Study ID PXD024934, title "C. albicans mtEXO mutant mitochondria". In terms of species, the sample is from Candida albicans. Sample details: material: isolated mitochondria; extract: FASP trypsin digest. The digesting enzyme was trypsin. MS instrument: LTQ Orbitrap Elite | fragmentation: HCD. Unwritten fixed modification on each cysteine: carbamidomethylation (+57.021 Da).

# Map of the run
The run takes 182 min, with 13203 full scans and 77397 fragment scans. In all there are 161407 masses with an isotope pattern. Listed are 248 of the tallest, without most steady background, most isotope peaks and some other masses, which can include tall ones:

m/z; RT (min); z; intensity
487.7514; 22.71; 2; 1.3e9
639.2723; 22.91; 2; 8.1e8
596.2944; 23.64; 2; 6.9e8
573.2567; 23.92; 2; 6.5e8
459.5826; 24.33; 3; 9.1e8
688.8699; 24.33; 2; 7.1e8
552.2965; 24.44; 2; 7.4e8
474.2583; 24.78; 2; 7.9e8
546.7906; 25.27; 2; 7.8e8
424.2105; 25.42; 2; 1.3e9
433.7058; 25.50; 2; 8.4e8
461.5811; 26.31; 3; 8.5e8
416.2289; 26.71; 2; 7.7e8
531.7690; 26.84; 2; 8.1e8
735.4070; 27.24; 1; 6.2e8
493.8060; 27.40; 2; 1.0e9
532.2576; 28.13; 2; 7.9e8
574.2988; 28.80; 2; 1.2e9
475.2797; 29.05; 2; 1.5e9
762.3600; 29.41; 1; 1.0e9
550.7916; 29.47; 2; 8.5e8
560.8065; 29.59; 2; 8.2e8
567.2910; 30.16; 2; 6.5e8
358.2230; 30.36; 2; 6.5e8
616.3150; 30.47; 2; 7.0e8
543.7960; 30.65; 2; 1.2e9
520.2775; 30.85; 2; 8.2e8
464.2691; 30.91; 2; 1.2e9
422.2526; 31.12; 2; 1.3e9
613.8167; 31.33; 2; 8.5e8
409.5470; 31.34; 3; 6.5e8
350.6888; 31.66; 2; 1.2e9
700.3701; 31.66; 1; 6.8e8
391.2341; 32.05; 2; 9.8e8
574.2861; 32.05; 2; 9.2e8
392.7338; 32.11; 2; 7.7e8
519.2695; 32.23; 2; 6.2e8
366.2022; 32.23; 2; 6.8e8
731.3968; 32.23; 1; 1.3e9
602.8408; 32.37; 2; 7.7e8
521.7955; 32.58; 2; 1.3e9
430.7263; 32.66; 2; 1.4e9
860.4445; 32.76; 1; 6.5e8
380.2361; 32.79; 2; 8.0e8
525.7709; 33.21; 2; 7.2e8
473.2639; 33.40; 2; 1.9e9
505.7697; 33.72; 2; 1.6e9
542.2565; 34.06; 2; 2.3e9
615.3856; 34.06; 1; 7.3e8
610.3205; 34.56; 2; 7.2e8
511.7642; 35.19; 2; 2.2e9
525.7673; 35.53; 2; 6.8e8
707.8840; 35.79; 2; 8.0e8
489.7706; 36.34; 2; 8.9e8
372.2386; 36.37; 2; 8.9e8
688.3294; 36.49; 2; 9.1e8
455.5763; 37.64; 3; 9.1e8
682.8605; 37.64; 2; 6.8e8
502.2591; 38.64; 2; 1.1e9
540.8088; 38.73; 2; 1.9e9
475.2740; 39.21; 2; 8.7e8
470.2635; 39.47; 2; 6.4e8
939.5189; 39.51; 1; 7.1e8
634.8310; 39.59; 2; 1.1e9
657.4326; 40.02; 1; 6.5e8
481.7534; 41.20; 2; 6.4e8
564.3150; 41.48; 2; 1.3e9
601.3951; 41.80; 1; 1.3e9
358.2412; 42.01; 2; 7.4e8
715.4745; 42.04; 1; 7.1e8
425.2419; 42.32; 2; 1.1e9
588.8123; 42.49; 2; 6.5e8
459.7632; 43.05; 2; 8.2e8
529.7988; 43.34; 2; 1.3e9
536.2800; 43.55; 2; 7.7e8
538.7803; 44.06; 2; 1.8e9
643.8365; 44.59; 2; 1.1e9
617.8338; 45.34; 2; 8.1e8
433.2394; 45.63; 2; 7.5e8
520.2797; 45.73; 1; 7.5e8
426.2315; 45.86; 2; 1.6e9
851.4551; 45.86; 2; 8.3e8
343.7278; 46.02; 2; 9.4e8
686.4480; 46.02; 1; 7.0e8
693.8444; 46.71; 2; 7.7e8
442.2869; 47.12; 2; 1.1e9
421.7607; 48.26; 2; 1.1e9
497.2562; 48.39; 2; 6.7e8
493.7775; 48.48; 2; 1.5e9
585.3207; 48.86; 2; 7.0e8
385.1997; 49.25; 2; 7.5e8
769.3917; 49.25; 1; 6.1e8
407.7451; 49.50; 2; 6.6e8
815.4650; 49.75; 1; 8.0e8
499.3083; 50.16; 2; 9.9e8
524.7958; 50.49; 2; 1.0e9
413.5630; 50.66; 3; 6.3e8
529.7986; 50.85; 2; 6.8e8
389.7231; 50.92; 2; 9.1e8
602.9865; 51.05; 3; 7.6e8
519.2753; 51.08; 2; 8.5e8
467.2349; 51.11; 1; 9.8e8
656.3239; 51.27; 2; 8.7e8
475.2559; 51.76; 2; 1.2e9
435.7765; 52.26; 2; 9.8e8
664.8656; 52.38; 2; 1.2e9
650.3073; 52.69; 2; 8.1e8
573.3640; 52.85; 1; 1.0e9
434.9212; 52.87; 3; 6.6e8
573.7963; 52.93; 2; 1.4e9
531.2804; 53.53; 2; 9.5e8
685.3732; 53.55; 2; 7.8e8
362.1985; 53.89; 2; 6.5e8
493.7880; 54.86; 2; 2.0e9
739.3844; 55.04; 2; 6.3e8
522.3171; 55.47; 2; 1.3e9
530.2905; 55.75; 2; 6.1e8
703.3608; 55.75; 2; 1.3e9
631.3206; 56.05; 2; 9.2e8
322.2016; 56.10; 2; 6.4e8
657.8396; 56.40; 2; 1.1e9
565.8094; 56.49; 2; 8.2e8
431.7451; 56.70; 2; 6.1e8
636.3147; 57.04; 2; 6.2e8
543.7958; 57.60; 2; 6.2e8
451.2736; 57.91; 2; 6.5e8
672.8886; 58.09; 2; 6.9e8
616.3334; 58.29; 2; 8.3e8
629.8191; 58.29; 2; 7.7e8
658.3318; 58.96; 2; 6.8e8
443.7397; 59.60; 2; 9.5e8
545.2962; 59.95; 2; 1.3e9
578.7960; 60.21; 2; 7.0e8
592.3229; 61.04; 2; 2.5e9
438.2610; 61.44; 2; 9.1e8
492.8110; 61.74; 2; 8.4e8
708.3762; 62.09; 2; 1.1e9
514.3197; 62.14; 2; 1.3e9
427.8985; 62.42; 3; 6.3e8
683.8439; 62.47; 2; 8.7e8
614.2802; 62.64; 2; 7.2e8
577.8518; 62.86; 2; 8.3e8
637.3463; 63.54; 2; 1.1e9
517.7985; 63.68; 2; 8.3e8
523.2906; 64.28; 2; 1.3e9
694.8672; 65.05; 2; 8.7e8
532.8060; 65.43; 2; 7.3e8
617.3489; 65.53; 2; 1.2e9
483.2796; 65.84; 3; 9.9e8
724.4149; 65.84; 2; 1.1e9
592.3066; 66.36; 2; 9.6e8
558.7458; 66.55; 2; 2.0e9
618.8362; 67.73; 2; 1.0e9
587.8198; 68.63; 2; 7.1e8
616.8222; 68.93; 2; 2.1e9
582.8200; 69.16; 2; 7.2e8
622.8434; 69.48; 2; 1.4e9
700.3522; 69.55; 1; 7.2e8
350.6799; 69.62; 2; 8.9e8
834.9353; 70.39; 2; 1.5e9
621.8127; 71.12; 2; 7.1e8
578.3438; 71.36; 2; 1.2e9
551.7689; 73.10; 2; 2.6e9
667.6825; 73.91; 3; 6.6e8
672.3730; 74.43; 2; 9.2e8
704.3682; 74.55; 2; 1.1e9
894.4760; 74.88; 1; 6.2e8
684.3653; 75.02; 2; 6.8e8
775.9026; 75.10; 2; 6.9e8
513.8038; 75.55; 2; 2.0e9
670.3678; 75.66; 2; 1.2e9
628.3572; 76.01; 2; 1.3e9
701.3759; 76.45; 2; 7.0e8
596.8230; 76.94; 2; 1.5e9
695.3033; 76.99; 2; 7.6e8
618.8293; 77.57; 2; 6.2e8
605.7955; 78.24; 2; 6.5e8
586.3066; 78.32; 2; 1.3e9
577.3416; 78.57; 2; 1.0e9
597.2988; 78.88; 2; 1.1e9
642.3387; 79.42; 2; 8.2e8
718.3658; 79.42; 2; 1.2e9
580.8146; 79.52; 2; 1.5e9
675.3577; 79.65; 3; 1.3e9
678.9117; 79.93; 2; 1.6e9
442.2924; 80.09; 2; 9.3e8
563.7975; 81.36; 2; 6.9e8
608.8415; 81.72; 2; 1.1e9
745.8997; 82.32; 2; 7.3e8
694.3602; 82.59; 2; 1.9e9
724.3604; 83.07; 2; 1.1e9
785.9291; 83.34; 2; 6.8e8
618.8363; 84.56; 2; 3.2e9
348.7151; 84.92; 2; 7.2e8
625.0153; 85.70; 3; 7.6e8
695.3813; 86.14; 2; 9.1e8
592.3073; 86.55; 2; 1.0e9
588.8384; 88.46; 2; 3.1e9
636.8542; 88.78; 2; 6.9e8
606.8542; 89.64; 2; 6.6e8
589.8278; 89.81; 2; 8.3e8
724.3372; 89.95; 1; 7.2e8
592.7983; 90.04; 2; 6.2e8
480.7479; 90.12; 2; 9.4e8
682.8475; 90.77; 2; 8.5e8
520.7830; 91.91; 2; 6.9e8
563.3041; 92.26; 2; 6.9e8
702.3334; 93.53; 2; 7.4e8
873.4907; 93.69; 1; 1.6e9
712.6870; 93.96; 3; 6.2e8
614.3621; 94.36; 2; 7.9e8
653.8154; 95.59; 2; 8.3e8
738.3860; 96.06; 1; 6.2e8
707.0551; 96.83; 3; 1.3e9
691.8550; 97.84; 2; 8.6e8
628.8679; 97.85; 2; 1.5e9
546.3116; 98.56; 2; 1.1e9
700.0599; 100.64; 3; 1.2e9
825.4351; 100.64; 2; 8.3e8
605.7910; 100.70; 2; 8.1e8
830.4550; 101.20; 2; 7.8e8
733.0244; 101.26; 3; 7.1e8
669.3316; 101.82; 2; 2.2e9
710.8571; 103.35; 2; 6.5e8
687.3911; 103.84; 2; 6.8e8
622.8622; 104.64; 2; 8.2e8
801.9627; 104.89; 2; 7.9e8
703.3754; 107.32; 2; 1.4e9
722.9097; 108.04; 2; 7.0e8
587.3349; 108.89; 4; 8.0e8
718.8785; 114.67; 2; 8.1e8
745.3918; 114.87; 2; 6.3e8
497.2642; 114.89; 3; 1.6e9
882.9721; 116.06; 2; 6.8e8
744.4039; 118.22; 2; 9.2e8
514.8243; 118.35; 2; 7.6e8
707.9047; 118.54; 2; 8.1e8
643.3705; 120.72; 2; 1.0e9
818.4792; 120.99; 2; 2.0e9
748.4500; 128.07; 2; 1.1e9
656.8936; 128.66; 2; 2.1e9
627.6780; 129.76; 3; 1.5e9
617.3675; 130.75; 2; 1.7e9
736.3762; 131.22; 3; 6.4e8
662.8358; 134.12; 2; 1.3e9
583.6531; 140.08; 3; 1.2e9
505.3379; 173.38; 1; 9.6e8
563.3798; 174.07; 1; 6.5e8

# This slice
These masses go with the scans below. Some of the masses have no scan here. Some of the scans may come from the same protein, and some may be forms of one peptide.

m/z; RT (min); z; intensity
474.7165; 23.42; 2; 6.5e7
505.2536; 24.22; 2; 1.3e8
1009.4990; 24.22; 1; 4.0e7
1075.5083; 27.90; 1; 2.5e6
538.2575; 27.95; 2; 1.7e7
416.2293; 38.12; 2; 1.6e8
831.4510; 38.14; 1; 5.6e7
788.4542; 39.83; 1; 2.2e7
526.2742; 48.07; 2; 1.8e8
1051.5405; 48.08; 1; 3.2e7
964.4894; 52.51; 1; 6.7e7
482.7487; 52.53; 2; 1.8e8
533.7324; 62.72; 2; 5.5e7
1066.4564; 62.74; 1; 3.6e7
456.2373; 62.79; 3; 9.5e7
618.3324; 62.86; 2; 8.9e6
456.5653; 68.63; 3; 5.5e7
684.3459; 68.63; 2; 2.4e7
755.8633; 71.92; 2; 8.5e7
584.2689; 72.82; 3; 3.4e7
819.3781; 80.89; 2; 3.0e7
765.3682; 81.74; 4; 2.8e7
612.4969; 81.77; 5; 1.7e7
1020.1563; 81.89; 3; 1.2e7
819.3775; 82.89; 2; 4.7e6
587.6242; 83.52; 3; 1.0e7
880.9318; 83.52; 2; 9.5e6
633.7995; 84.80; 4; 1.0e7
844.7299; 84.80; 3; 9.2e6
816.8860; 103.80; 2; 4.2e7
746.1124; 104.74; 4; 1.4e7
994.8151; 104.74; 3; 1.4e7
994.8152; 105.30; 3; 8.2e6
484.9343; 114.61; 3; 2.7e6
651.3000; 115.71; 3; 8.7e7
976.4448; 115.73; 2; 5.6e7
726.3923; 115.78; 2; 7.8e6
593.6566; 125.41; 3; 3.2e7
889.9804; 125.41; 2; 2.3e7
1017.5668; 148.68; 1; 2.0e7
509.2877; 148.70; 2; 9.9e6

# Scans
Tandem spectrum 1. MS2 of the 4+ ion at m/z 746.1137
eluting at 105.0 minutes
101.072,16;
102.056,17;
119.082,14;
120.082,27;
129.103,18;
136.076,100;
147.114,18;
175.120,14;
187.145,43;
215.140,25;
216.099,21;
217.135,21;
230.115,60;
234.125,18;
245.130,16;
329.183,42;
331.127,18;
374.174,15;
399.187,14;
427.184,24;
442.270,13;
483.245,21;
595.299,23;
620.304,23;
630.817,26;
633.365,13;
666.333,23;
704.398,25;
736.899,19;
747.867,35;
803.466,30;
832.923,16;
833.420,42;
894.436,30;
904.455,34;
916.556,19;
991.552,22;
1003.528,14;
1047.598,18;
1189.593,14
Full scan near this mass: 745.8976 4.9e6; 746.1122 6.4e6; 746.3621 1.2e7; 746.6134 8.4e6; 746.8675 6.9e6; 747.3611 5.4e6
Ranking: {"TQVIADNDSPFEGLYAAGEVAGGVHGHNR": "99%"}
Identified fragments: [(175.12, "y1"), (483.25, "y4"), (620.30, "y5"), (833.42, "y8"), (904.46, "y9"), (1003.53, "y10"), (1189.59, "y12"), (595.30, "y12^2"), (630.82, "y13^2"), (666.33, "y14^2"), (747.87, "y15^2"), (832.92, "y17^2"), (230.12, "b2"), (329.18, "b3"), (442.27, "b4"), (217.14, "internal PF-CO"), (245.13, "internal PF"), (374.17, "internal PFE"), (101.07, "imm. Q"), (102.06, "imm. E"), (120.08, "imm. F"), (136.08, "imm. Y")]
Probable co-eluting peptide: QSDIMIVAGTLTNK (2+), giving y1 147.11, b2 216.10, b3 331.13, y7 704.40, y8 803.47, y9 916.56, y10 1047.60

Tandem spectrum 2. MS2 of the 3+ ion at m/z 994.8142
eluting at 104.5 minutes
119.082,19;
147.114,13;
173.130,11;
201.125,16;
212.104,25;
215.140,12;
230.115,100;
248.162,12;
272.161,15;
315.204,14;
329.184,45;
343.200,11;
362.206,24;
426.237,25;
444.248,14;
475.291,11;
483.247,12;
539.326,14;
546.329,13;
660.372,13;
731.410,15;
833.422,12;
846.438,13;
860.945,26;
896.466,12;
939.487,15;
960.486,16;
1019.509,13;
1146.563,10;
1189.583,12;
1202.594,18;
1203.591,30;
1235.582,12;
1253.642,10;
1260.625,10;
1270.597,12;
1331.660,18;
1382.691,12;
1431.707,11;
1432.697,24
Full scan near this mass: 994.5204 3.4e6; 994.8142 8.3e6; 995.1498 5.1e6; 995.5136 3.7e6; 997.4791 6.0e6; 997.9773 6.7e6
Ranking: {"TQVIADNDSPFEGLYAAGEVAGGVHGHNR picked at isotope +1": "85%"}
Identified fragments: [(483.25, "y4"), (833.42, "y8"), (1189.58, "y12"), (1260.63, "y13"), (1331.66, "y14"), (1019.51, "y20^2"), (1270.60, "y25^2"), (230.12, "b2"), (329.18, "b3"), (1431.71, "y28-H2O^2"), (212.10, "b2-H2O")]

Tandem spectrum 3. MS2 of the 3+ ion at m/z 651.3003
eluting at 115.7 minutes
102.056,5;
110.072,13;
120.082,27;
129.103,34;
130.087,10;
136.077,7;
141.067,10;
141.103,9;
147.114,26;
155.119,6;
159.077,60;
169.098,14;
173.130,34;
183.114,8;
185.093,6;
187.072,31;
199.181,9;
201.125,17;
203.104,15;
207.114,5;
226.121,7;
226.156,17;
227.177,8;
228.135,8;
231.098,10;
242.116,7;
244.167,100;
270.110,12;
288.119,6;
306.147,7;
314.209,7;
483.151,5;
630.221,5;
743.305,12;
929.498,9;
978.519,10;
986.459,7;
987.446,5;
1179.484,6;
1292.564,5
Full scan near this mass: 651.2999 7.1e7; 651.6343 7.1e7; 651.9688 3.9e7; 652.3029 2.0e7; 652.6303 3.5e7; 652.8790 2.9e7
Ranking: {"DATESFAMLHDDDFIPK": "90%"}
Identified fragments: [(147.11, "y1"), (244.17, "y2"), (986.46, "y8"), (187.07, "b2"), (288.12, "b3"), (129.10, "y1-H2O"), (130.09, "y1-NH3"), (226.16, "y2-H2O"), (270.11, "b3-H2O"), (159.08, "a2"), (203.10, "internal TE-CO"), (231.10, "internal TE"), (306.15, "internal SFA"), (483.15, "internal HDDD"), (102.06, "imm. E"), (110.07, "imm. H"), (120.08, "imm. F")]

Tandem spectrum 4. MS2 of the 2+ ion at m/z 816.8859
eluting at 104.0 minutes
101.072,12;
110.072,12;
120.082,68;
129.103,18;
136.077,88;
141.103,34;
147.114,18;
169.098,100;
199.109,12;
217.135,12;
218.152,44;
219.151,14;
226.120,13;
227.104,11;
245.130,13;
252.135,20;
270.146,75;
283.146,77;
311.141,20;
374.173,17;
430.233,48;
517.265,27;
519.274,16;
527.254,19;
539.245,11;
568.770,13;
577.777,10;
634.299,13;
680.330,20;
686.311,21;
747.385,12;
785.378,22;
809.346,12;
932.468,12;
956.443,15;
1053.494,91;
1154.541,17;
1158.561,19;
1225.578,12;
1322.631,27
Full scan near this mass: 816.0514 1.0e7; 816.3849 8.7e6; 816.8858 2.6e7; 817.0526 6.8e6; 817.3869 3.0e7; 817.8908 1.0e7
Ranking: {"YFPATPFEYSPDAK": "99%"}
Identified fragments: [(147.11, "y1"), (218.15, "y2"), (430.23, "y4"), (517.27, "y5"), (680.33, "y6"), (956.44, "y8"), (1053.49, "y9"), (527.25, "y9^2"), (1154.54, "y10"), (577.78, "y10^2"), (1225.58, "y11"), (1322.63, "y12"), (311.14, "b2"), (129.10, "y1-H2O"), (568.77, "y10-H2O^2"), (283.15, "a2"), (141.10, "internal PA-CO"), (169.10, "internal PA"), (199.11, "internal TP"), (217.14, "internal FP-CO"), (245.13, "internal FP"), (252.14, "internal PAT-H2O"), (270.15, "internal PAT"), (374.17, "internal PFE"), (120.08, "imm. F"), (136.08, "imm. Y")]

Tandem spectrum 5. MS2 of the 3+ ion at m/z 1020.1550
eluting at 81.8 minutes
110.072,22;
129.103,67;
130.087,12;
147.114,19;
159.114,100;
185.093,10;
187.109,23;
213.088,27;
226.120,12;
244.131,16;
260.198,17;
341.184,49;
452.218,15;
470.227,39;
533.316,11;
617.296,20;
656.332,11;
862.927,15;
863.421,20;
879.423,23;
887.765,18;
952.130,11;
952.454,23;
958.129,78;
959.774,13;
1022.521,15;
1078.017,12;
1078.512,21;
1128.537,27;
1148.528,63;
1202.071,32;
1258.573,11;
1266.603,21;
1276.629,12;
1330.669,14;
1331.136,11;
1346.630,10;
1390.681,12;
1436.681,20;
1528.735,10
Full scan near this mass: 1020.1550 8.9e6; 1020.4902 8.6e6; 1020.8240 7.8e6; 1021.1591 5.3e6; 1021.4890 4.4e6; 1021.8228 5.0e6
Ranking: {"SVPDKEFTAEEVAQHNKPGDCWCIIK": "99%"}
Identified fragments: [(147.11, "y1"), (260.20, "y2"), (533.32, "y4"), (879.42, "y6"), (1148.53, "y9"), (1276.63, "y10"), (1390.68, "y11"), (1078.02, "y18^2"), (1128.54, "y19^2"), (1202.07, "y20^2"), (1266.60, "y21^2"), (1436.68, "y24^2"), (958.13, "y24^3"), (187.11, "b2"), (656.33, "b6"), (617.30, "b11^2"), (129.10, "y1-H2O"), (130.09, "y1-NH3"), (159.11, "a2"), (185.09, "internal PD-CO"), (213.09, "internal PD"), (244.13, "internal DK"), (341.18, "internal PDK"), (470.23, "internal PDKE"), (110.07, "imm. H"), (1078.51, "y18^2 13C")]

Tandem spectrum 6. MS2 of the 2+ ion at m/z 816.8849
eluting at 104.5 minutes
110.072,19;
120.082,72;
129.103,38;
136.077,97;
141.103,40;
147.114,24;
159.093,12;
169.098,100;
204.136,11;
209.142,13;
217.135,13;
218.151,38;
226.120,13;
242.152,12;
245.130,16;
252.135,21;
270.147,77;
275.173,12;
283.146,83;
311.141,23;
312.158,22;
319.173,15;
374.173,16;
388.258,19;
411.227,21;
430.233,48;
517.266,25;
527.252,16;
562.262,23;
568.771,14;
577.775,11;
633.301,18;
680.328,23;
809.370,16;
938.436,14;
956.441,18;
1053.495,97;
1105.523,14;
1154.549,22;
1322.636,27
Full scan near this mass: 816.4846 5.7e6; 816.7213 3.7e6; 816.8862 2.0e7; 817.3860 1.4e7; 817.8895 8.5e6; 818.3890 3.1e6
The same precursor as scan 4. Shared peaks include scan 4's y5, y6, y8, y9, y9^2, y10, y10^2 and y12.
Ranking: {"YFPATPFEYSPDAK": "99%"}
Identified fragments: [(147.11, "y1"), (218.15, "y2"), (430.23, "y4"), (517.27, "y5"), (680.33, "y6"), (809.37, "y7"), (956.44, "y8"), (1053.50, "y9"), (527.25, "y9^2"), (1154.55, "y10"), (577.78, "y10^2"), (1322.64, "y12"), (311.14, "b2"), (129.10, "y1-H2O"), (938.44, "y8-H2O"), (568.77, "y10-H2O^2"), (283.15, "a2"), (141.10, "internal PA-CO"), (169.10, "internal PA"), (217.14, "internal FP-CO"), (245.13, "internal FP"), (252.14, "internal PAT-H2O"), (270.15, "internal PAT"), (374.17, "internal PFE"), (120.08, "imm. F"), (136.08, "imm. Y")]

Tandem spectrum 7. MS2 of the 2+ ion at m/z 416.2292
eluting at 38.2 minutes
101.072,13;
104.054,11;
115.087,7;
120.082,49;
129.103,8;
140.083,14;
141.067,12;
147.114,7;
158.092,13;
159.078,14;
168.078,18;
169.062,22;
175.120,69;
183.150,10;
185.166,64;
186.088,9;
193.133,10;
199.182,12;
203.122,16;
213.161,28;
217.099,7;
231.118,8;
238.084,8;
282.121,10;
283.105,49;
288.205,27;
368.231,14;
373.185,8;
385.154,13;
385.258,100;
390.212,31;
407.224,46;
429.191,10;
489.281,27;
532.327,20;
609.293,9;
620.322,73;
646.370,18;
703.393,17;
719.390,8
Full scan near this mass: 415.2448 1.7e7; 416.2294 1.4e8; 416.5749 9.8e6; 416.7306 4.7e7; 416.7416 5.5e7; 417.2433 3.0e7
Ranking: {"QGNFPIR": "99%"}
Identified fragments: [(175.12, "y1"), (288.21, "y2"), (385.26, "y3"), (532.33, "y4"), (646.37, "y5"), (703.39, "y6"), (186.09, "b2"), (368.23, "y3-NH3"), (168.08, "b2-H2O"), (169.06, "b2-NH3"), (282.12, "b3-H2O"), (283.11, "b3-NH3"), (429.19, "b4-H2O"), (101.07, "a1"), (158.09, "a2"), (407.22, "precursor-H2O^2"), (120.08, "imm. F")]

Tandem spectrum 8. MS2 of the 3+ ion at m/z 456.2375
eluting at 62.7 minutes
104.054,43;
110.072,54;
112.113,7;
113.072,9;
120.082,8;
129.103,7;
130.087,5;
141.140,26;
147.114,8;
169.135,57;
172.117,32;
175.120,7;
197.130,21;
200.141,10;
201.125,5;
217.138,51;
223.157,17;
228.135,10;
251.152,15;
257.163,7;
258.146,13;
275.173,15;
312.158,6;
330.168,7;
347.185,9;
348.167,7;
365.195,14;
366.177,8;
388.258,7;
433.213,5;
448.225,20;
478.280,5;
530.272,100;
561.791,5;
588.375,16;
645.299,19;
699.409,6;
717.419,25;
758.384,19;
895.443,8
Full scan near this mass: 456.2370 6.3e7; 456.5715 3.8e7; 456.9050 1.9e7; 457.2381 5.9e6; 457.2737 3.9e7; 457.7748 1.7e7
Ranking: {"MINLHIDPSNGR": "99%"}
Identified fragments: [(175.12, "y1"), (530.27, "y5"), (645.30, "y6"), (758.38, "y7"), (895.44, "y8"), (448.23, "y8^2"), (561.79, "y10^2"), (217.14, "a2"), (200.14, "internal IN-CO"), (223.16, "internal LH-CO"), (228.14, "internal IN"), (251.15, "internal LH"), (365.20, "internal NLH"), (366.18, "internal HID"), (478.28, "internal INLH"), (104.05, "imm. M"), (110.07, "imm. H")]

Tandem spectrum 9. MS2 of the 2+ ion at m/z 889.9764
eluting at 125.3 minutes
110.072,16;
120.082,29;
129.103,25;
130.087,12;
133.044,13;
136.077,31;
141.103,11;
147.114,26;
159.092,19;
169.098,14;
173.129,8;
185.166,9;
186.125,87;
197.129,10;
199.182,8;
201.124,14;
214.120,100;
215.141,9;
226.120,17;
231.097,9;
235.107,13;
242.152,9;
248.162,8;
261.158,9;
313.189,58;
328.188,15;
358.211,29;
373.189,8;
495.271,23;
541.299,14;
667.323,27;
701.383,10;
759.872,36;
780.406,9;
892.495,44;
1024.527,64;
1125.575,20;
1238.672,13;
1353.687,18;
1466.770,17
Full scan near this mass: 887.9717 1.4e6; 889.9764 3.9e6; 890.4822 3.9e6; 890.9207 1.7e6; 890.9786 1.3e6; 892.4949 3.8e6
Ranking: {"NVVLDLTPFLGDHPGGK": "99%"}
Identified fragments: [(147.11, "y1"), (261.16, "y3"), (358.21, "y4"), (495.27, "y5"), (667.32, "y7"), (780.41, "y8"), (1024.53, "y10"), (1125.58, "y11"), (1238.67, "y12"), (1353.69, "y13"), (1466.77, "y14"), (214.12, "b2"), (313.19, "b3"), (541.30, "b5"), (129.10, "y1-H2O"), (130.09, "y1-NH3"), (186.13, "a2"), (197.13, "internal LT-H2O"), (215.14, "internal LT"), (328.19, "internal VLD"), (110.07, "imm. H"), (120.08, "imm. F")]

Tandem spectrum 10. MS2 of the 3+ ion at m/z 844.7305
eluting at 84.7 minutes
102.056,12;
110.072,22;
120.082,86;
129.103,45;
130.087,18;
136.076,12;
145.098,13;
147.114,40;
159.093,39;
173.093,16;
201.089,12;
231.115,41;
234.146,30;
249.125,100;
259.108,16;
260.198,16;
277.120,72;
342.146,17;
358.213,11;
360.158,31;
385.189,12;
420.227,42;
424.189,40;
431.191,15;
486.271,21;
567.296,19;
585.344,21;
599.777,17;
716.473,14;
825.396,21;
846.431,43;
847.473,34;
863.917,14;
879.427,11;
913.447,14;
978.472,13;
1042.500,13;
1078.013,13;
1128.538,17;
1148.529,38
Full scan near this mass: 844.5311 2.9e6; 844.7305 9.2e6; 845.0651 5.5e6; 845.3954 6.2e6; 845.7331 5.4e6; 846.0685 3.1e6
Against scan 5, the neutral mass is about 526.27 Da lighter. Recurring here: that scan's y1, y2, y6, y9, y18^2 and y19^2.
Ranking: {"EFTAEEVAQHNKPGDCWCIIK": "90%"}
Identified fragments: [(147.11, "y1"), (260.20, "y2"), (879.43, "y6"), (1148.53, "y9"), (863.92, "y14^2"), (913.45, "y15^2"), (1042.50, "y17^2"), (1078.01, "y18^2"), (1128.54, "y19^2"), (277.12, "b2"), (129.10, "y1-H2O"), (130.09, "y1-NH3"), (259.11, "b2-H2O"), (360.16, "b3-H2O"), (431.19, "b4-H2O"), (102.06, "a1"), (249.13, "a2"), (145.10, "internal TA-CO"), (173.09, "internal TA"), (201.09, "internal AE"), (110.07, "imm. H"), (120.08, "imm. F"), (159.09, "imm. W")]

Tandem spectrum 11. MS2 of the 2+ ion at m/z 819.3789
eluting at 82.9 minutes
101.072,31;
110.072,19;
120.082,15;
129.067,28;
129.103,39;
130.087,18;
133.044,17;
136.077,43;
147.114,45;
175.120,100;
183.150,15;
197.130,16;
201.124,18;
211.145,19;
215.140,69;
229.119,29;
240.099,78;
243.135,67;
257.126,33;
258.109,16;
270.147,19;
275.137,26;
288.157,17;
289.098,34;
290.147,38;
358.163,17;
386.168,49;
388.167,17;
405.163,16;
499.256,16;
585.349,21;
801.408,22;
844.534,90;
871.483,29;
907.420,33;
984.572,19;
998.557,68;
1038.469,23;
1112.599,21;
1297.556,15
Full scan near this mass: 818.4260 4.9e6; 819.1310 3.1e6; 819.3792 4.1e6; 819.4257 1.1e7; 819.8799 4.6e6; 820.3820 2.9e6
Ranking: {"ELVEEMGCSEDIVK": "90%"}
Identified fragments: [(147.11, "y1"), (907.42, "y8"), (1038.47, "y9"), (243.14, "b2"), (129.10, "y1-H2O"), (130.09, "y1-NH3"), (215.14, "a2"), (133.04, "imm. C(cam)")]

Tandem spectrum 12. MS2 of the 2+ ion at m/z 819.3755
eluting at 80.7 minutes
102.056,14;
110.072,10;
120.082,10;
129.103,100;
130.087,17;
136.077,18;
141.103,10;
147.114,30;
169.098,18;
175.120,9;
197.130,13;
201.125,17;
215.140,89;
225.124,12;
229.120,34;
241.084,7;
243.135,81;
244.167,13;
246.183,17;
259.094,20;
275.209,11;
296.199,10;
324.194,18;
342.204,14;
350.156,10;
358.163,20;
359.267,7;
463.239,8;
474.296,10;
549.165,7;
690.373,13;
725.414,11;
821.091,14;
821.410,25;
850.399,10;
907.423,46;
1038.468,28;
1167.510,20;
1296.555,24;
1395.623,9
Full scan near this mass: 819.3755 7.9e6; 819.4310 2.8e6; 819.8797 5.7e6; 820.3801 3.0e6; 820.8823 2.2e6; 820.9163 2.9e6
Same precursor as scan 11, but 2 min earlier. The peaks in common include scan 11's b2, y1, y8 and y9.
Ranking: {"ELVEEMGCSEDIVK": "99%"}
Identified fragments: [(147.11, "y1"), (246.18, "y2"), (359.27, "y3"), (474.30, "y4"), (690.37, "y6"), (850.40, "y7"), (907.42, "y8"), (1038.47, "y9"), (1167.51, "y10"), (1296.56, "y11"), (1395.62, "y12"), (243.14, "b2"), (342.20, "b3"), (129.10, "y1-H2O"), (130.09, "y1-NH3"), (225.12, "b2-H2O"), (324.19, "b3-H2O"), (102.06, "a1"), (215.14, "a2"), (201.13, "internal VE-CO"), (229.12, "internal VE"), (241.08, "internal EE-H2O"), (259.09, "internal EE"), (358.16, "internal VEE")]

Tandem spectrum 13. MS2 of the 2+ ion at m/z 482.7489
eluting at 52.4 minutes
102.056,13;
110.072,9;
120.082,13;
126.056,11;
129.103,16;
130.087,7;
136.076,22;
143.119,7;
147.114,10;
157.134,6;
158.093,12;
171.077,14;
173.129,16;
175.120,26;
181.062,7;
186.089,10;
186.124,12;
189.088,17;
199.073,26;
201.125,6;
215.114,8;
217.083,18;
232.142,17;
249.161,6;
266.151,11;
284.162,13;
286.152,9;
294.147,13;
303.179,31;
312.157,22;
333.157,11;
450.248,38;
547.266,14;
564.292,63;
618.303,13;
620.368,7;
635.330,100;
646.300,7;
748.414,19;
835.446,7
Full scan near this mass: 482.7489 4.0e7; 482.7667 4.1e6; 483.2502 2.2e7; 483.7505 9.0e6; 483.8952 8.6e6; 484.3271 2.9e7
Ranking: {"ESIANFAGR": "99%"}
Identified fragments: [(175.12, "y1"), (232.14, "y2"), (303.18, "y3"), (450.25, "y4"), (564.29, "y5"), (635.33, "y6"), (748.41, "y7"), (835.45, "y8"), (217.08, "b2"), (158.09, "y1-NH3"), (215.11, "y2-NH3"), (286.15, "y3-NH3"), (547.27, "y5-NH3"), (618.30, "y6-NH3"), (199.07, "b2-H2O"), (312.16, "b3-H2O"), (102.06, "a1"), (189.09, "a2"), (173.13, "internal SI-CO"), (186.09, "internal AN"), (201.13, "internal SI"), (333.16, "internal ANF"), (120.08, "imm. F")]

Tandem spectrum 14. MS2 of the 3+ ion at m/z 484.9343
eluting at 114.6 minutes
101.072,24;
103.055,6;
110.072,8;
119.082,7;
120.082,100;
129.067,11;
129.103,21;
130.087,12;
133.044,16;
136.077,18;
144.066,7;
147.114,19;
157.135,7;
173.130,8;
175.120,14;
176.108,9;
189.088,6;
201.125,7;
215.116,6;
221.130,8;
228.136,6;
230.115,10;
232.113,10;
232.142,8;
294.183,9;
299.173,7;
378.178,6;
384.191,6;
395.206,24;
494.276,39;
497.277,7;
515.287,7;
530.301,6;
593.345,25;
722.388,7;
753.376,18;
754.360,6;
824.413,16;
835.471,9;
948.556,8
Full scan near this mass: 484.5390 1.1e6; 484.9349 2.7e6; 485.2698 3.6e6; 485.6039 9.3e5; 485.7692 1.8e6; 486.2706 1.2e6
Ranking: {"LGGSSLLACVVYGR picked at isotope +1": "90%"}
Identified fragments: [(175.12, "y1"), (232.14, "y2"), (395.21, "y3"), (494.28, "y4"), (593.35, "y5"), (753.38, "y6"), (824.41, "y7"), (228.14, "b3"), (515.29, "b6"), (215.12, "y2-NH3"), (378.18, "y3-NH3"), (384.19, "b5-H2O"), (497.28, "b6-H2O"), (133.04, "imm. C(cam)"), (136.08, "imm. Y")]

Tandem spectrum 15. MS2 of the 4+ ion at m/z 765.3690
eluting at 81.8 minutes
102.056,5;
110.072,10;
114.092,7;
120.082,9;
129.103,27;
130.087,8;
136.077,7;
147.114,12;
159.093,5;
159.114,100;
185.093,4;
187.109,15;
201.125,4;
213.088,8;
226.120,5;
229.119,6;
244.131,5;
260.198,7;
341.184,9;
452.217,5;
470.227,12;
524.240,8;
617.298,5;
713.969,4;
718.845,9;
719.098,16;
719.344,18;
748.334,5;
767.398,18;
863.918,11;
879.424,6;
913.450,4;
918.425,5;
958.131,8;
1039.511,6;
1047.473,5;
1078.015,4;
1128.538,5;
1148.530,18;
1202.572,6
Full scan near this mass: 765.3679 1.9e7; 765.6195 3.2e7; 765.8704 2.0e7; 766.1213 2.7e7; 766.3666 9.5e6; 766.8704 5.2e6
The same neutral mass as scan 5, at another charge and at about the same time. The peaks in common include that scan's b2, y1, y2, y6, y9, y18^2, y19^2 and y24^3.
Ranking: {"SVPDKEFTAEEVAQHNKPGDCWCIIK": "90%"}
Identified fragments: [(147.11, "y1"), (260.20, "y2"), (879.42, "y6"), (1148.53, "y9"), (863.92, "y14^2"), (913.45, "y15^2"), (1078.02, "y18^2"), (1128.54, "y19^2"), (958.13, "y24^3"), (718.85, "y24^4"), (187.11, "b2"), (129.10, "y1-H2O"), (130.09, "y1-NH3"), (159.11, "a2"), (185.09, "internal PD-CO"), (201.13, "internal EV-CO"), (213.09, "internal PD"), (229.12, "internal EV"), (244.13, "internal DK"), (341.18, "internal PDK"), (470.23, "internal PDKE"), (617.30, "internal PDKEF"), (102.06, "imm. E"), (110.07, "imm. H"), (120.08, "imm. F"), (159.09, "imm. W"), (719.10, "y24^4 13C"), (719.34, "y24^4 13C2")]

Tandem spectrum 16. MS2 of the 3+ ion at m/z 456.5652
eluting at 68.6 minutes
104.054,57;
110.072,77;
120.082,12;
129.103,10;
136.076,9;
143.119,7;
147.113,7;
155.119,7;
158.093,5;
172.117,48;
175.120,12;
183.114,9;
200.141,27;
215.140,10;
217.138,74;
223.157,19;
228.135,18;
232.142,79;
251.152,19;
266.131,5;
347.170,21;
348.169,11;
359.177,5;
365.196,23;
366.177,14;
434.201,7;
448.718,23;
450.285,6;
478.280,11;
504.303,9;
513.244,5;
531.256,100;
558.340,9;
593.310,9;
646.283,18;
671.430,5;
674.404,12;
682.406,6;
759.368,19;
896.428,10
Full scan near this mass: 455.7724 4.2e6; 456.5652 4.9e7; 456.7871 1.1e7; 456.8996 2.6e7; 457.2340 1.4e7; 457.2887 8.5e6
Relative to scan 8, the neutral mass is about 0.98 Da heavier. Recurring here: scan 8's y1. Shifted by that mass, divided by the ion's charge: scan 8's y5 to 531.26, y6 to 646.28, y7 to 759.37, y8 to 896.43, y8^2 to 448.72.
Ranking: {"MINLHIDPSN[+0.9840]GR": "99%"}
Identified fragments: [(175.12, "y1"), (232.14, "y2"), (347.17, "y3"), (434.20, "y4"), (531.26, "y5"), (266.13, "y5^2"), (646.28, "y6"), (759.37, "y7"), (896.43, "y8"), (448.72, "y8^2"), (359.18, "b3"), (158.09, "y1-NH3"), (513.24, "y5-H2O"), (217.14, "a2"), (200.14, "internal IN-CO"), (223.16, "internal LH-CO"), (228.14, "internal IN"), (251.15, "internal LH"), (365.20, "internal NLH"), (366.18, "internal HID"), (478.28, "internal INLH"), (104.05, "imm. M"), (110.07, "imm. H")]

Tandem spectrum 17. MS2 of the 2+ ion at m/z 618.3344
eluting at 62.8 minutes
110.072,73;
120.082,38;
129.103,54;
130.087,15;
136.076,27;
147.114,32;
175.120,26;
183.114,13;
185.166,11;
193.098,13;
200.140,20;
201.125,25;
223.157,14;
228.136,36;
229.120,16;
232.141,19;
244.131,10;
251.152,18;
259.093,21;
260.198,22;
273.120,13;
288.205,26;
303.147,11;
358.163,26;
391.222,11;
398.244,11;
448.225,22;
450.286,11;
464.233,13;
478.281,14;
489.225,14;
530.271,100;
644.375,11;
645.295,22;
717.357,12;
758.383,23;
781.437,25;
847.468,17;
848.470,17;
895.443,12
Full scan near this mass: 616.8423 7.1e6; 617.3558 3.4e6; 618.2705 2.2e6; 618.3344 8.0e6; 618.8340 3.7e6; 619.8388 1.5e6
Against scan 8, this peptide measures about 131.04 Da lighter. Shared peaks include scan 8's y1, y5, y6, y7, y8 and y8^2.
Ranking: {"INLHIDPSNGR": "99%"}
Identified fragments: [(175.12, "y1"), (232.14, "y2"), (530.27, "y5"), (645.30, "y6"), (758.38, "y7"), (895.44, "y8"), (448.23, "y8^2"), (228.14, "b2"), (478.28, "b4"), (200.14, "a2"), (450.29, "a4"), (201.13, "internal ID-CO"), (223.16, "internal LH-CO"), (229.12, "internal ID"), (251.15, "internal LH"), (110.07, "imm. H")]

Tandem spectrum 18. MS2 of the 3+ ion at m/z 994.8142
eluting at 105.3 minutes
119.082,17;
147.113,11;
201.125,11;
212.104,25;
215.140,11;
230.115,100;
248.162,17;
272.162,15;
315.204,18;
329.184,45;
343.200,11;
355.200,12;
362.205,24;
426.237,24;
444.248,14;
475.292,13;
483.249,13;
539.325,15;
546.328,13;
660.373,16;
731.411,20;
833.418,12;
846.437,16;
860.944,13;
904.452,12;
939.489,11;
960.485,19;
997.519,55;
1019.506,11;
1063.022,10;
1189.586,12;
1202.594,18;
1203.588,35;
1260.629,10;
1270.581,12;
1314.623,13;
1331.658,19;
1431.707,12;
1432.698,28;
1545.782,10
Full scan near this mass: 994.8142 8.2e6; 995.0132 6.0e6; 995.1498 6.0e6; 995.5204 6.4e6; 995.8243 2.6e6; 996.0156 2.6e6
Ranking: {"TQVIADNDSPFEGLYAAGEVAGGVHGHNR picked at isotope +1": "90%"}
Identified fragments: [(483.25, "y4"), (833.42, "y8"), (904.45, "y9"), (1189.59, "y12"), (1260.63, "y13"), (1331.66, "y14"), (1019.51, "y20^2"), (1063.02, "y21^2"), (1270.58, "y25^2"), (230.12, "b2"), (329.18, "b3"), (212.10, "b2-H2O")]

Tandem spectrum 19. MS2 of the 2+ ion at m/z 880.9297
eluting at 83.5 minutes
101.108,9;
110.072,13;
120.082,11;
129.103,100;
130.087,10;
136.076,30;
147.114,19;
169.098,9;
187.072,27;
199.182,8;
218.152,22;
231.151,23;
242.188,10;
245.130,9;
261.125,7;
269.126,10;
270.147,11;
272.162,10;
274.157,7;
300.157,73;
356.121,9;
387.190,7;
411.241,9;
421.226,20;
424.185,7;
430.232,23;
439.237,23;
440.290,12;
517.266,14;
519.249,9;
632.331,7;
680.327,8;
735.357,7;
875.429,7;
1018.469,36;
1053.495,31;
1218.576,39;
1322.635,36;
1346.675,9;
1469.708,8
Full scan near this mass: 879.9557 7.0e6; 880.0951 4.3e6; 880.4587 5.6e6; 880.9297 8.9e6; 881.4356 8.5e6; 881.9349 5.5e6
Against scan 4, the neutral mass is about 128.09 Da heavier. The peaks in common include that scan's y1, y2, y4, y5, y6, y9 and y12. Shifted by that mass: that scan's b2 to 439.24 (b3 here).
Ranking: {"KYFPATPFEYSPDAK": "90%"}
Identified fragments: [(147.11, "y1"), (218.15, "y2"), (430.23, "y4"), (517.27, "y5"), (680.33, "y6"), (1053.50, "y9"), (1322.64, "y12"), (1469.71, "y13"), (735.36, "y13^2"), (439.24, "b3"), (129.10, "y1-H2O"), (130.09, "y1-NH3"), (274.16, "b2-H2O"), (421.23, "b3-H2O"), (101.11, "a1"), (411.24, "a3"), (270.15, "internal PAT"), (120.08, "imm. F"), (136.08, "imm. Y")]
Probable co-eluting peptide: GELIKPYYYLDQEK (2+), giving b2 187.07, b3 300.16, y5 632.33, y9 1218.58, y10 1346.68

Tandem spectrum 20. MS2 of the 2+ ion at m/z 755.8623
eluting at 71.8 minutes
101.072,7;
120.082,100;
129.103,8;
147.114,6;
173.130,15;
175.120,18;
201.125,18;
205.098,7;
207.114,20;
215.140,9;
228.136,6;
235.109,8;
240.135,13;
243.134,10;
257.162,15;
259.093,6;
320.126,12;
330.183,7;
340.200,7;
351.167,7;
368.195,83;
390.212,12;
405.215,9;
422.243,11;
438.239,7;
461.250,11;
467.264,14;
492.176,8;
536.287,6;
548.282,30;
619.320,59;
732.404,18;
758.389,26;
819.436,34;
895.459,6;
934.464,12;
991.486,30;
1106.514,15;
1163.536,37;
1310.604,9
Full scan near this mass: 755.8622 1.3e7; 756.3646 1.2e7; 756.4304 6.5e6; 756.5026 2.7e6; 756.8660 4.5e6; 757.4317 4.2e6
Ranking: {"LSFGDGDSIASASQR": "99%"}
Identified fragments: [(175.12, "y1"), (390.21, "y3"), (461.25, "y4"), (548.28, "y5"), (619.32, "y6"), (732.40, "y7"), (819.44, "y8"), (934.46, "y9"), (991.49, "y10"), (1106.51, "y11"), (1163.54, "y12"), (1310.60, "y13"), (201.13, "b2"), (405.22, "b4"), (330.18, "b3-H2O"), (173.13, "a2"), (205.10, "internal FG"), (207.11, "internal SF-CO"), (235.11, "internal SF"), (320.13, "internal FGD"), (101.07, "imm. Q"), (120.08, "imm. F")]

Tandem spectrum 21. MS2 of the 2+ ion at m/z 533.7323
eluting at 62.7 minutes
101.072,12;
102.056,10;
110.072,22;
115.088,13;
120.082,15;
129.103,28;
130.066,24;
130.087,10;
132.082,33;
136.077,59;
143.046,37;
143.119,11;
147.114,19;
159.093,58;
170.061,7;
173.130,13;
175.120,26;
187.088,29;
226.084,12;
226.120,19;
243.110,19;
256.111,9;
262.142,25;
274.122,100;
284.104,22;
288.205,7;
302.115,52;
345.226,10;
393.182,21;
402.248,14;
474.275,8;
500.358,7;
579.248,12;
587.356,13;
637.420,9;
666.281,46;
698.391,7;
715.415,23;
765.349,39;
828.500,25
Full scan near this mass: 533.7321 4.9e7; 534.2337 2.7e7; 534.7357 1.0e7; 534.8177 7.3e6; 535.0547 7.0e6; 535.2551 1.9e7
Ranking: {"DWVSGEMDK": "99%"}
Identified fragments: [(147.11, "y1"), (262.14, "y2"), (393.18, "y3"), (579.25, "y5"), (666.28, "y6"), (765.35, "y7"), (302.12, "b2"), (129.10, "y1-H2O"), (130.09, "y1-NH3"), (284.10, "b2-H2O"), (274.12, "a2"), (102.06, "imm. E"), (159.09, "imm. W")]

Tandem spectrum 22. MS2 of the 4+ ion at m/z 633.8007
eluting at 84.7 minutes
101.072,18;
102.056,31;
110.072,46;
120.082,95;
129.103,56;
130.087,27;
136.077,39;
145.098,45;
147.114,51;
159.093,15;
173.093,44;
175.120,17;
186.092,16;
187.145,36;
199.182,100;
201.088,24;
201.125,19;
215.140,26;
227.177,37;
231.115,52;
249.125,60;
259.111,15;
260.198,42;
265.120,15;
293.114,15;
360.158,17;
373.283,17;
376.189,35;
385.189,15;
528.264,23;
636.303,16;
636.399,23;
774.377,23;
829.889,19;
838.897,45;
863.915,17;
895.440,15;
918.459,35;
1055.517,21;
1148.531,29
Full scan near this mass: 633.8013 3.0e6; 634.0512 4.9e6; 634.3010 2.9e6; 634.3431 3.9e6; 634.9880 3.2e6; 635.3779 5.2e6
The same neutral mass as scan 10, at another charge and at about the same time. The peaks in common include scan 10's y1, y2, y9 and y14^2.
Ranking: {"EFTAEEVAQHNKPGDCWCIIK": "90%"}
Identified fragments: [(147.11, "y1"), (260.20, "y2"), (373.28, "y3"), (187.15, "y3^2"), (1148.53, "y9"), (863.92, "y14^2"), (129.10, "y1-H2O"), (130.09, "y1-NH3"), (259.11, "b2-H2O"), (360.16, "b3-H2O"), (102.06, "a1"), (249.13, "a2"), (101.07, "imm. Q"), (110.07, "imm. H"), (120.08, "imm. F"), (159.09, "imm. W")]

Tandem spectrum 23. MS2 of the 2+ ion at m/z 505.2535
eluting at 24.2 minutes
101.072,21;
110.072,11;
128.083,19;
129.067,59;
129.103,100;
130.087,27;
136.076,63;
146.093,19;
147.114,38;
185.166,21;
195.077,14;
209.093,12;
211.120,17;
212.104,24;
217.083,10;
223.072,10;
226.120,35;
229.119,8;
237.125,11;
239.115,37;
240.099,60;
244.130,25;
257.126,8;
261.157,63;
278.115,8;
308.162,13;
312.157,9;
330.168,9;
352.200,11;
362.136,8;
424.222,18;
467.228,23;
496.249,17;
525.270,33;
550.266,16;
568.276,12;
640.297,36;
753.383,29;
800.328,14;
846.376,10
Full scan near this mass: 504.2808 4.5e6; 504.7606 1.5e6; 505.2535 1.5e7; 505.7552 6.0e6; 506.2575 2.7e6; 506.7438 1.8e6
Ranking: {"QQLDTYNK": "99%"}
Identified fragments: [(147.11, "y1"), (261.16, "y2"), (424.22, "y3"), (525.27, "y4"), (640.30, "y5"), (753.38, "y6"), (257.13, "b2"), (129.10, "y1-H2O"), (130.09, "y1-NH3"), (244.13, "y2-NH3"), (239.12, "b2-H2O"), (240.10, "b2-NH3"), (352.20, "b3-H2O"), (467.23, "b4-H2O"), (568.28, "b5-H2O"), (846.38, "b7-NH3"), (101.07, "a1"), (496.25, "precursor-H2O^2"), (217.08, "internal DT"), (229.12, "internal LD"), (278.12, "internal YN"), (312.16, "internal LDT-H2O"), (330.17, "internal LDT"), (136.08, "imm. Y")]

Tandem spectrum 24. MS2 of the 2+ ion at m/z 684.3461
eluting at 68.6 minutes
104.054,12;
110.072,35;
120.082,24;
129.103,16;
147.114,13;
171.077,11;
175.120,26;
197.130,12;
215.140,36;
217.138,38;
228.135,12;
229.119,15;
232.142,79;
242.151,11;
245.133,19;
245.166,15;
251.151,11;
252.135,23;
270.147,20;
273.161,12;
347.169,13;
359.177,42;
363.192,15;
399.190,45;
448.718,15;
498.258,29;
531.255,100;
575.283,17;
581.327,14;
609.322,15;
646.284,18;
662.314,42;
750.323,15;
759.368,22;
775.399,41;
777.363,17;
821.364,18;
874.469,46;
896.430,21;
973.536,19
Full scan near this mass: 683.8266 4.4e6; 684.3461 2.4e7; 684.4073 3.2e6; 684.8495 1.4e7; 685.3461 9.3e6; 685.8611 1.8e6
The same neutral mass as scan 16, in a different charge state and at about the same time. The peaks in common include that scan's y1, y2, y3, y5, y6, y7, y8 and y8^2.
Ranking: {"MINLHIDPSN[+0.9840]GR": "99%"}
Identified fragments: [(175.12, "y1"), (232.14, "y2"), (347.17, "y3"), (531.26, "y5"), (646.28, "y6"), (759.37, "y7"), (896.43, "y8"), (448.72, "y8^2"), (245.13, "b2"), (359.18, "b3"), (609.32, "b5"), (217.14, "a2"), (581.33, "a5"), (228.14, "internal IN"), (229.12, "internal ID"), (251.15, "internal LH"), (104.05, "imm. M"), (110.07, "imm. H")]

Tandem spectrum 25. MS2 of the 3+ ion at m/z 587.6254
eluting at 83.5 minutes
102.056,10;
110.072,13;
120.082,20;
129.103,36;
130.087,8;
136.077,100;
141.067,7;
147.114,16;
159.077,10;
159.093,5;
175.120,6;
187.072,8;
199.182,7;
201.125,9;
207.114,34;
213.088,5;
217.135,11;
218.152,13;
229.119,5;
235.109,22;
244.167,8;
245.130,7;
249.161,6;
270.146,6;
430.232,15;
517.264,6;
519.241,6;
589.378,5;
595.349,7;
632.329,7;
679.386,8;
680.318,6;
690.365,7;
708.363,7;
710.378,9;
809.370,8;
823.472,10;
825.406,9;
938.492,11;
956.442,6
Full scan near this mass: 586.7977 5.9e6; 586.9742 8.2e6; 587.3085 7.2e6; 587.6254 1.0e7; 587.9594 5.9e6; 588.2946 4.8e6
The same neutral mass as scan 19, in a different charge state and at about the same time. Recurring here: scan 19's y1, y2, y4 and y5.
Ranking: {"KYFPATPFEYSPDAK": "99%"}
Identified fragments: [(147.11, "y1"), (218.15, "y2"), (430.23, "y4"), (517.26, "y5"), (809.37, "y7"), (956.44, "y8"), (129.10, "y1-H2O"), (130.09, "y1-NH3"), (201.13, "y2-NH3"), (690.37, "b6-H2O"), (159.08, "internal DA-CO"), (187.07, "internal DA"), (213.09, "internal PD"), (217.14, "internal FP-CO"), (245.13, "internal FP"), (270.15, "internal PAT"), (102.06, "imm. E"), (120.08, "imm. F"), (136.08, "imm. Y")]

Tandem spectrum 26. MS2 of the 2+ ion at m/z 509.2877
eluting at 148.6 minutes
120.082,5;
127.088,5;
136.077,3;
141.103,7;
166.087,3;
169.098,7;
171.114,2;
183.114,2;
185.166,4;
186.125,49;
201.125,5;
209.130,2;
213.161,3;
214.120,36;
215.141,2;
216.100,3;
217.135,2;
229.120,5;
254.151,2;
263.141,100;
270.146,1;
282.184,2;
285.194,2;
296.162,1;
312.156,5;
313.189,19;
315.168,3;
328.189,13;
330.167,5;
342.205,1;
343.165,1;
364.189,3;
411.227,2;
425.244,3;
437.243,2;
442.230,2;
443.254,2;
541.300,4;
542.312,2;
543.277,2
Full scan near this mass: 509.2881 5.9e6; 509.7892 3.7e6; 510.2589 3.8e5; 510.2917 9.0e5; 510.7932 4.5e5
Compared with scan 9, the neutral mass is about 761.38 Da lighter. Shared peaks include that scan's b2, b3 and b5. Moved by the same mass: that scan's y11 to 364.19 (y3 here).
Ranking: {"NVVLDLTPF": "99%"}
Identified fragments: [(166.09, "y1"), (263.14, "y2"), (364.19, "y3"), (214.12, "b2"), (313.19, "b3"), (541.30, "b5"), (296.16, "b3-NH3"), (186.13, "a2"), (285.19, "a3"), (185.17, "internal VL-CO"), (201.13, "internal LD-CO"), (213.16, "internal VL"), (215.14, "internal LT"), (229.12, "internal LD"), (312.16, "internal DLT-H2O"), (328.19, "internal VLD"), (330.17, "internal DLT"), (342.21, "internal LDL"), (443.25, "internal LDLT"), (120.08, "imm. F")]

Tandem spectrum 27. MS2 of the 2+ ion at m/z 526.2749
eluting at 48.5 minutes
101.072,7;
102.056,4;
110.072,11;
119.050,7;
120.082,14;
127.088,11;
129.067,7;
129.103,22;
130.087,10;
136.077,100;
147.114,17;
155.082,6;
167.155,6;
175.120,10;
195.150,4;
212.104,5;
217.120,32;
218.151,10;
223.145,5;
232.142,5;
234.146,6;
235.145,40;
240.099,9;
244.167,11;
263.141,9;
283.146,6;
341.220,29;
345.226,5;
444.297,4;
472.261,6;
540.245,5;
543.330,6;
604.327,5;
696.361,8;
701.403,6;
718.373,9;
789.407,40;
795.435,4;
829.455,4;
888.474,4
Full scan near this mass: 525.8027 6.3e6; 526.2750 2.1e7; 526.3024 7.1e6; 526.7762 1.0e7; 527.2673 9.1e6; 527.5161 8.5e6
Ranking: {"YVANCVLGR": "99%"}
Identified fragments: [(175.12, "y1"), (232.14, "y2"), (345.23, "y3"), (444.30, "y4"), (604.33, "y5"), (718.37, "y6"), (789.41, "y7"), (888.47, "y8"), (263.14, "b2"), (235.15, "a2"), (136.08, "imm. Y")]

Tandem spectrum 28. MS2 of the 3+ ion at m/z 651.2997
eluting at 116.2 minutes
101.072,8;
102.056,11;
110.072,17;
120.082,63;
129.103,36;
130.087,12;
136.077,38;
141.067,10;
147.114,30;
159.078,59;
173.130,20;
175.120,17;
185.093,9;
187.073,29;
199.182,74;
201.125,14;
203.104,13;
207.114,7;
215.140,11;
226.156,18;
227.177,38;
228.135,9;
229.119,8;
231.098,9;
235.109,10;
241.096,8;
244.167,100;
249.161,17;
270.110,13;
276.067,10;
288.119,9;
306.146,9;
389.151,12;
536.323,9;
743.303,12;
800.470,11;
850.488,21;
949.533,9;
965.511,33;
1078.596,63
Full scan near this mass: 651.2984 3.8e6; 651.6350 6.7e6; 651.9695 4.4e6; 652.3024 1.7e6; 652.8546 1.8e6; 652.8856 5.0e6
Same precursor as scan 3. The peaks in common include scan 3's b2, b3, y1 and y2.
Ranking: {"DATESFAMLHDDDFIPK": "90%"}
Identified fragments: [(147.11, "y1"), (244.17, "y2"), (187.07, "b2"), (288.12, "b3"), (129.10, "y1-H2O"), (130.09, "y1-NH3"), (226.16, "y2-H2O"), (270.11, "b3-H2O"), (159.08, "a2"), (306.15, "internal SFA"), (102.06, "imm. E"), (110.07, "imm. H"), (120.08, "imm. F")]

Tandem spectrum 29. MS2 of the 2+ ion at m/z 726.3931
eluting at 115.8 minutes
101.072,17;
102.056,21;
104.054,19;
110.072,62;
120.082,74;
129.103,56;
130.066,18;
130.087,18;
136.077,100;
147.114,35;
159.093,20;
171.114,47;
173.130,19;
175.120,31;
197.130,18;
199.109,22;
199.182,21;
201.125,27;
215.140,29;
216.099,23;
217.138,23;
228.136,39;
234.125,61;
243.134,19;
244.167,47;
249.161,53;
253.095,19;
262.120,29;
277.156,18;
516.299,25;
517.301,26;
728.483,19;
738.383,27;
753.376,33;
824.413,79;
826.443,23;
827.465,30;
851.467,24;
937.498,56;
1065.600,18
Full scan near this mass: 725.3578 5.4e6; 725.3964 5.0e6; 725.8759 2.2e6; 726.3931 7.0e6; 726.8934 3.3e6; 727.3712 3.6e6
Ranking: {"LGGSSLLACVVYGR": "90%"}
Identified fragments: [(175.12, "y1"), (753.38, "y6"), (824.41, "y7"), (937.50, "y8"), (171.11, "b2"), (228.14, "b3"), (136.08, "imm. Y")]

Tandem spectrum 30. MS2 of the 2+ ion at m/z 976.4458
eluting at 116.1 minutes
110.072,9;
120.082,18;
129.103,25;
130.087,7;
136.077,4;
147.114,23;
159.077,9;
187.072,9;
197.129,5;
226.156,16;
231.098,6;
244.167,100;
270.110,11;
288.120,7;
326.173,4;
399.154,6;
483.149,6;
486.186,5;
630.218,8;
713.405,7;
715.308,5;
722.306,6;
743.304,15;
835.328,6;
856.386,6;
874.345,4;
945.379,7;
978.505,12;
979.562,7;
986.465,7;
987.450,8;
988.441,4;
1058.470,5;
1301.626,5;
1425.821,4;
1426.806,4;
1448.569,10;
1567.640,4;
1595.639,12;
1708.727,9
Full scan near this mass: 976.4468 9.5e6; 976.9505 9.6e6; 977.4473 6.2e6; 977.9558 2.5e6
The same neutral mass as scan 28, in a different charge state and at about the same time. The peaks in common include that scan's b2, b3, y1 and y2.
Ranking: {"DATESFAMLHDDDFIPK": "99%"}
Identified fragments: [(147.11, "y1"), (244.17, "y2"), (986.47, "y8"), (1301.63, "y11"), (187.07, "b2"), (288.12, "b3"), (722.31, "b7"), (1448.57, "b13"), (1595.64, "b14"), (1708.73, "b15"), (129.10, "y1-H2O"), (130.09, "y1-NH3"), (226.16, "y2-H2O"), (270.11, "b3-H2O"), (399.15, "b4-H2O"), (486.19, "b5-H2O"), (835.33, "b8-H2O"), (159.08, "a2"), (1567.64, "a14"), (231.10, "internal TE"), (483.15, "internal HDDD"), (110.07, "imm. H"), (120.08, "imm. F")]

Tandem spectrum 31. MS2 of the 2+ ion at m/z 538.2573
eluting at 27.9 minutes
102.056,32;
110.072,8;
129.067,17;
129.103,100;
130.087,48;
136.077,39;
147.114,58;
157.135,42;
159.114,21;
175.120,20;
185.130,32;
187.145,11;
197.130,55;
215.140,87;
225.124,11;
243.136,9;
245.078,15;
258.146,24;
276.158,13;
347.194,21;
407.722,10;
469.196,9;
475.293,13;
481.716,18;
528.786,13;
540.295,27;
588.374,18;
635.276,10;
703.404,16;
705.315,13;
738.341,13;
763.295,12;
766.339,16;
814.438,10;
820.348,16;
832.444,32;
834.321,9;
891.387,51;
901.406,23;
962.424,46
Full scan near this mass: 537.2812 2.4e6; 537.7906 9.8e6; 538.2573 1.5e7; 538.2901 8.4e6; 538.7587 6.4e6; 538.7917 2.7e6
Ranking: {"LAADQASSYK + a sodium ion in place of a proton (+21.982 Da) (site open)": "90%"}
Identified fragments: [(147.11, "y1"), (820.35, "y7"), (891.39, "y8"), (962.42, "y9"), (481.72, "y9^2"), (185.13, "b2"), (766.34, "b8"), (129.10, "y1-H2O"), (130.09, "y1-NH3"), (157.14, "a2"), (738.34, "a8"), (136.08, "imm. Y")]

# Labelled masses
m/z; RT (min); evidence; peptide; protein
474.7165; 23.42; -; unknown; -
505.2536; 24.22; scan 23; QQLDTYNK; OSM2
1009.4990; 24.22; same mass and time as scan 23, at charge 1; QQLDTYNK; OSM2
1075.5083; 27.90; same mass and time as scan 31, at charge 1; LAADQASSYK with a sodium ion in place of a proton (+21.982 Da) (unlocalised); OSM2
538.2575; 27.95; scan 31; LAADQASSYK and a sodium ion in place of a proton (+21.982 Da), position not fixed by the fragments; OSM2
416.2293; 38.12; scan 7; QGNFPIR; OSM2
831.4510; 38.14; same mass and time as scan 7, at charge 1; QGNFPIR; OSM2
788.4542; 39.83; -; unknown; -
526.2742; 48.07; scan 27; YVANCVLGR; OSM2
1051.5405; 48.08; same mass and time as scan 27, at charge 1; YVANCVLGR; OSM2
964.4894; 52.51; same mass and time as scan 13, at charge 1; ESIANFAGR; OSM2
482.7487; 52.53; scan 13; ESIANFAGR; OSM2
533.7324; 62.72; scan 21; DWVSGEMDK; OSM2
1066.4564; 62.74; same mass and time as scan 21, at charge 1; DWVSGEMDK; OSM2
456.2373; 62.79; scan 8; MINLHIDPSNGR; OSM2
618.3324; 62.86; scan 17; INLHIDPSNGR; OSM2
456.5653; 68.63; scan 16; MINLHIDPSN[+0.9840]GR; OSM2
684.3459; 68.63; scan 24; MINLHIDPSN[+0.9840]GR; OSM2
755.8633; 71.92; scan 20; LSFGDGDSIASASQR; OSM2
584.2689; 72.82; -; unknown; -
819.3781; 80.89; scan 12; ELVEEMGCSEDIVK; OSM2
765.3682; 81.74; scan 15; SVPDKEFTAEEVAQHNKPGDCWCIIK; OSM2
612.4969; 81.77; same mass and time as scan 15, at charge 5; SVPDKEFTAEEVAQHNKPGDCWCIIK; OSM2
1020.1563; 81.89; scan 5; SVPDKEFTAEEVAQHNKPGDCWCIIK; OSM2
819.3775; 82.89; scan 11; ELVEEMGCSEDIVK; OSM2
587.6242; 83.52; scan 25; KYFPATPFEYSPDAK; OSM2
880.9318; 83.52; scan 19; KYFPATPFEYSPDAK; OSM2
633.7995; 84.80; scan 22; EFTAEEVAQHNKPGDCWCIIK; OSM2
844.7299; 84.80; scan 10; EFTAEEVAQHNKPGDCWCIIK; OSM2
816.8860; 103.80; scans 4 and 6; YFPATPFEYSPDAK; OSM2
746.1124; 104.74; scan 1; TQVIADNDSPFEGLYAAGEVAGGVHGHNR; OSM2
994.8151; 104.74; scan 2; TQVIADNDSPFEGLYAAGEVAGGVHGHNR picked at isotope +1; OSM2
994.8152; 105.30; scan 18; TQVIADNDSPFEGLYAAGEVAGGVHGHNR picked at isotope +1; OSM2
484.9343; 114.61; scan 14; LGGSSLLACVVYGR picked at isotope +1; OSM2
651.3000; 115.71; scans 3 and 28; DATESFAMLHDDDFIPK; OSM2
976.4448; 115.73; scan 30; DATESFAMLHDDDFIPK; OSM2
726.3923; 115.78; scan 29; LGGSSLLACVVYGR; OSM2
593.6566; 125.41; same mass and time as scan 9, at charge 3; NVVLDLTPFLGDHPGGK; OSM2
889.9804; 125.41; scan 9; NVVLDLTPFLGDHPGGK; OSM2
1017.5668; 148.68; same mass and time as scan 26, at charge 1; NVVLDLTPF; OSM2
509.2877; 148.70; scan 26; NVVLDLTPF; OSM2

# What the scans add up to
- Scans 1, 2, 3, 4, 5, 6, 7, 8, 9, 10, 11, 12, 13, 14, 15, 16, 17, 18, 19, 20, 21, 22, 23, 24, 25, 26, 27, 28, 29, 30 and 31: 19 peptides of Fumarate reductase (OSM2, Q5AKX2). These scans cover residues 309-317, 321-327, 358-379, 392-406, 429-481, 485-499, 502-513 and 561-638 of its 648 residues.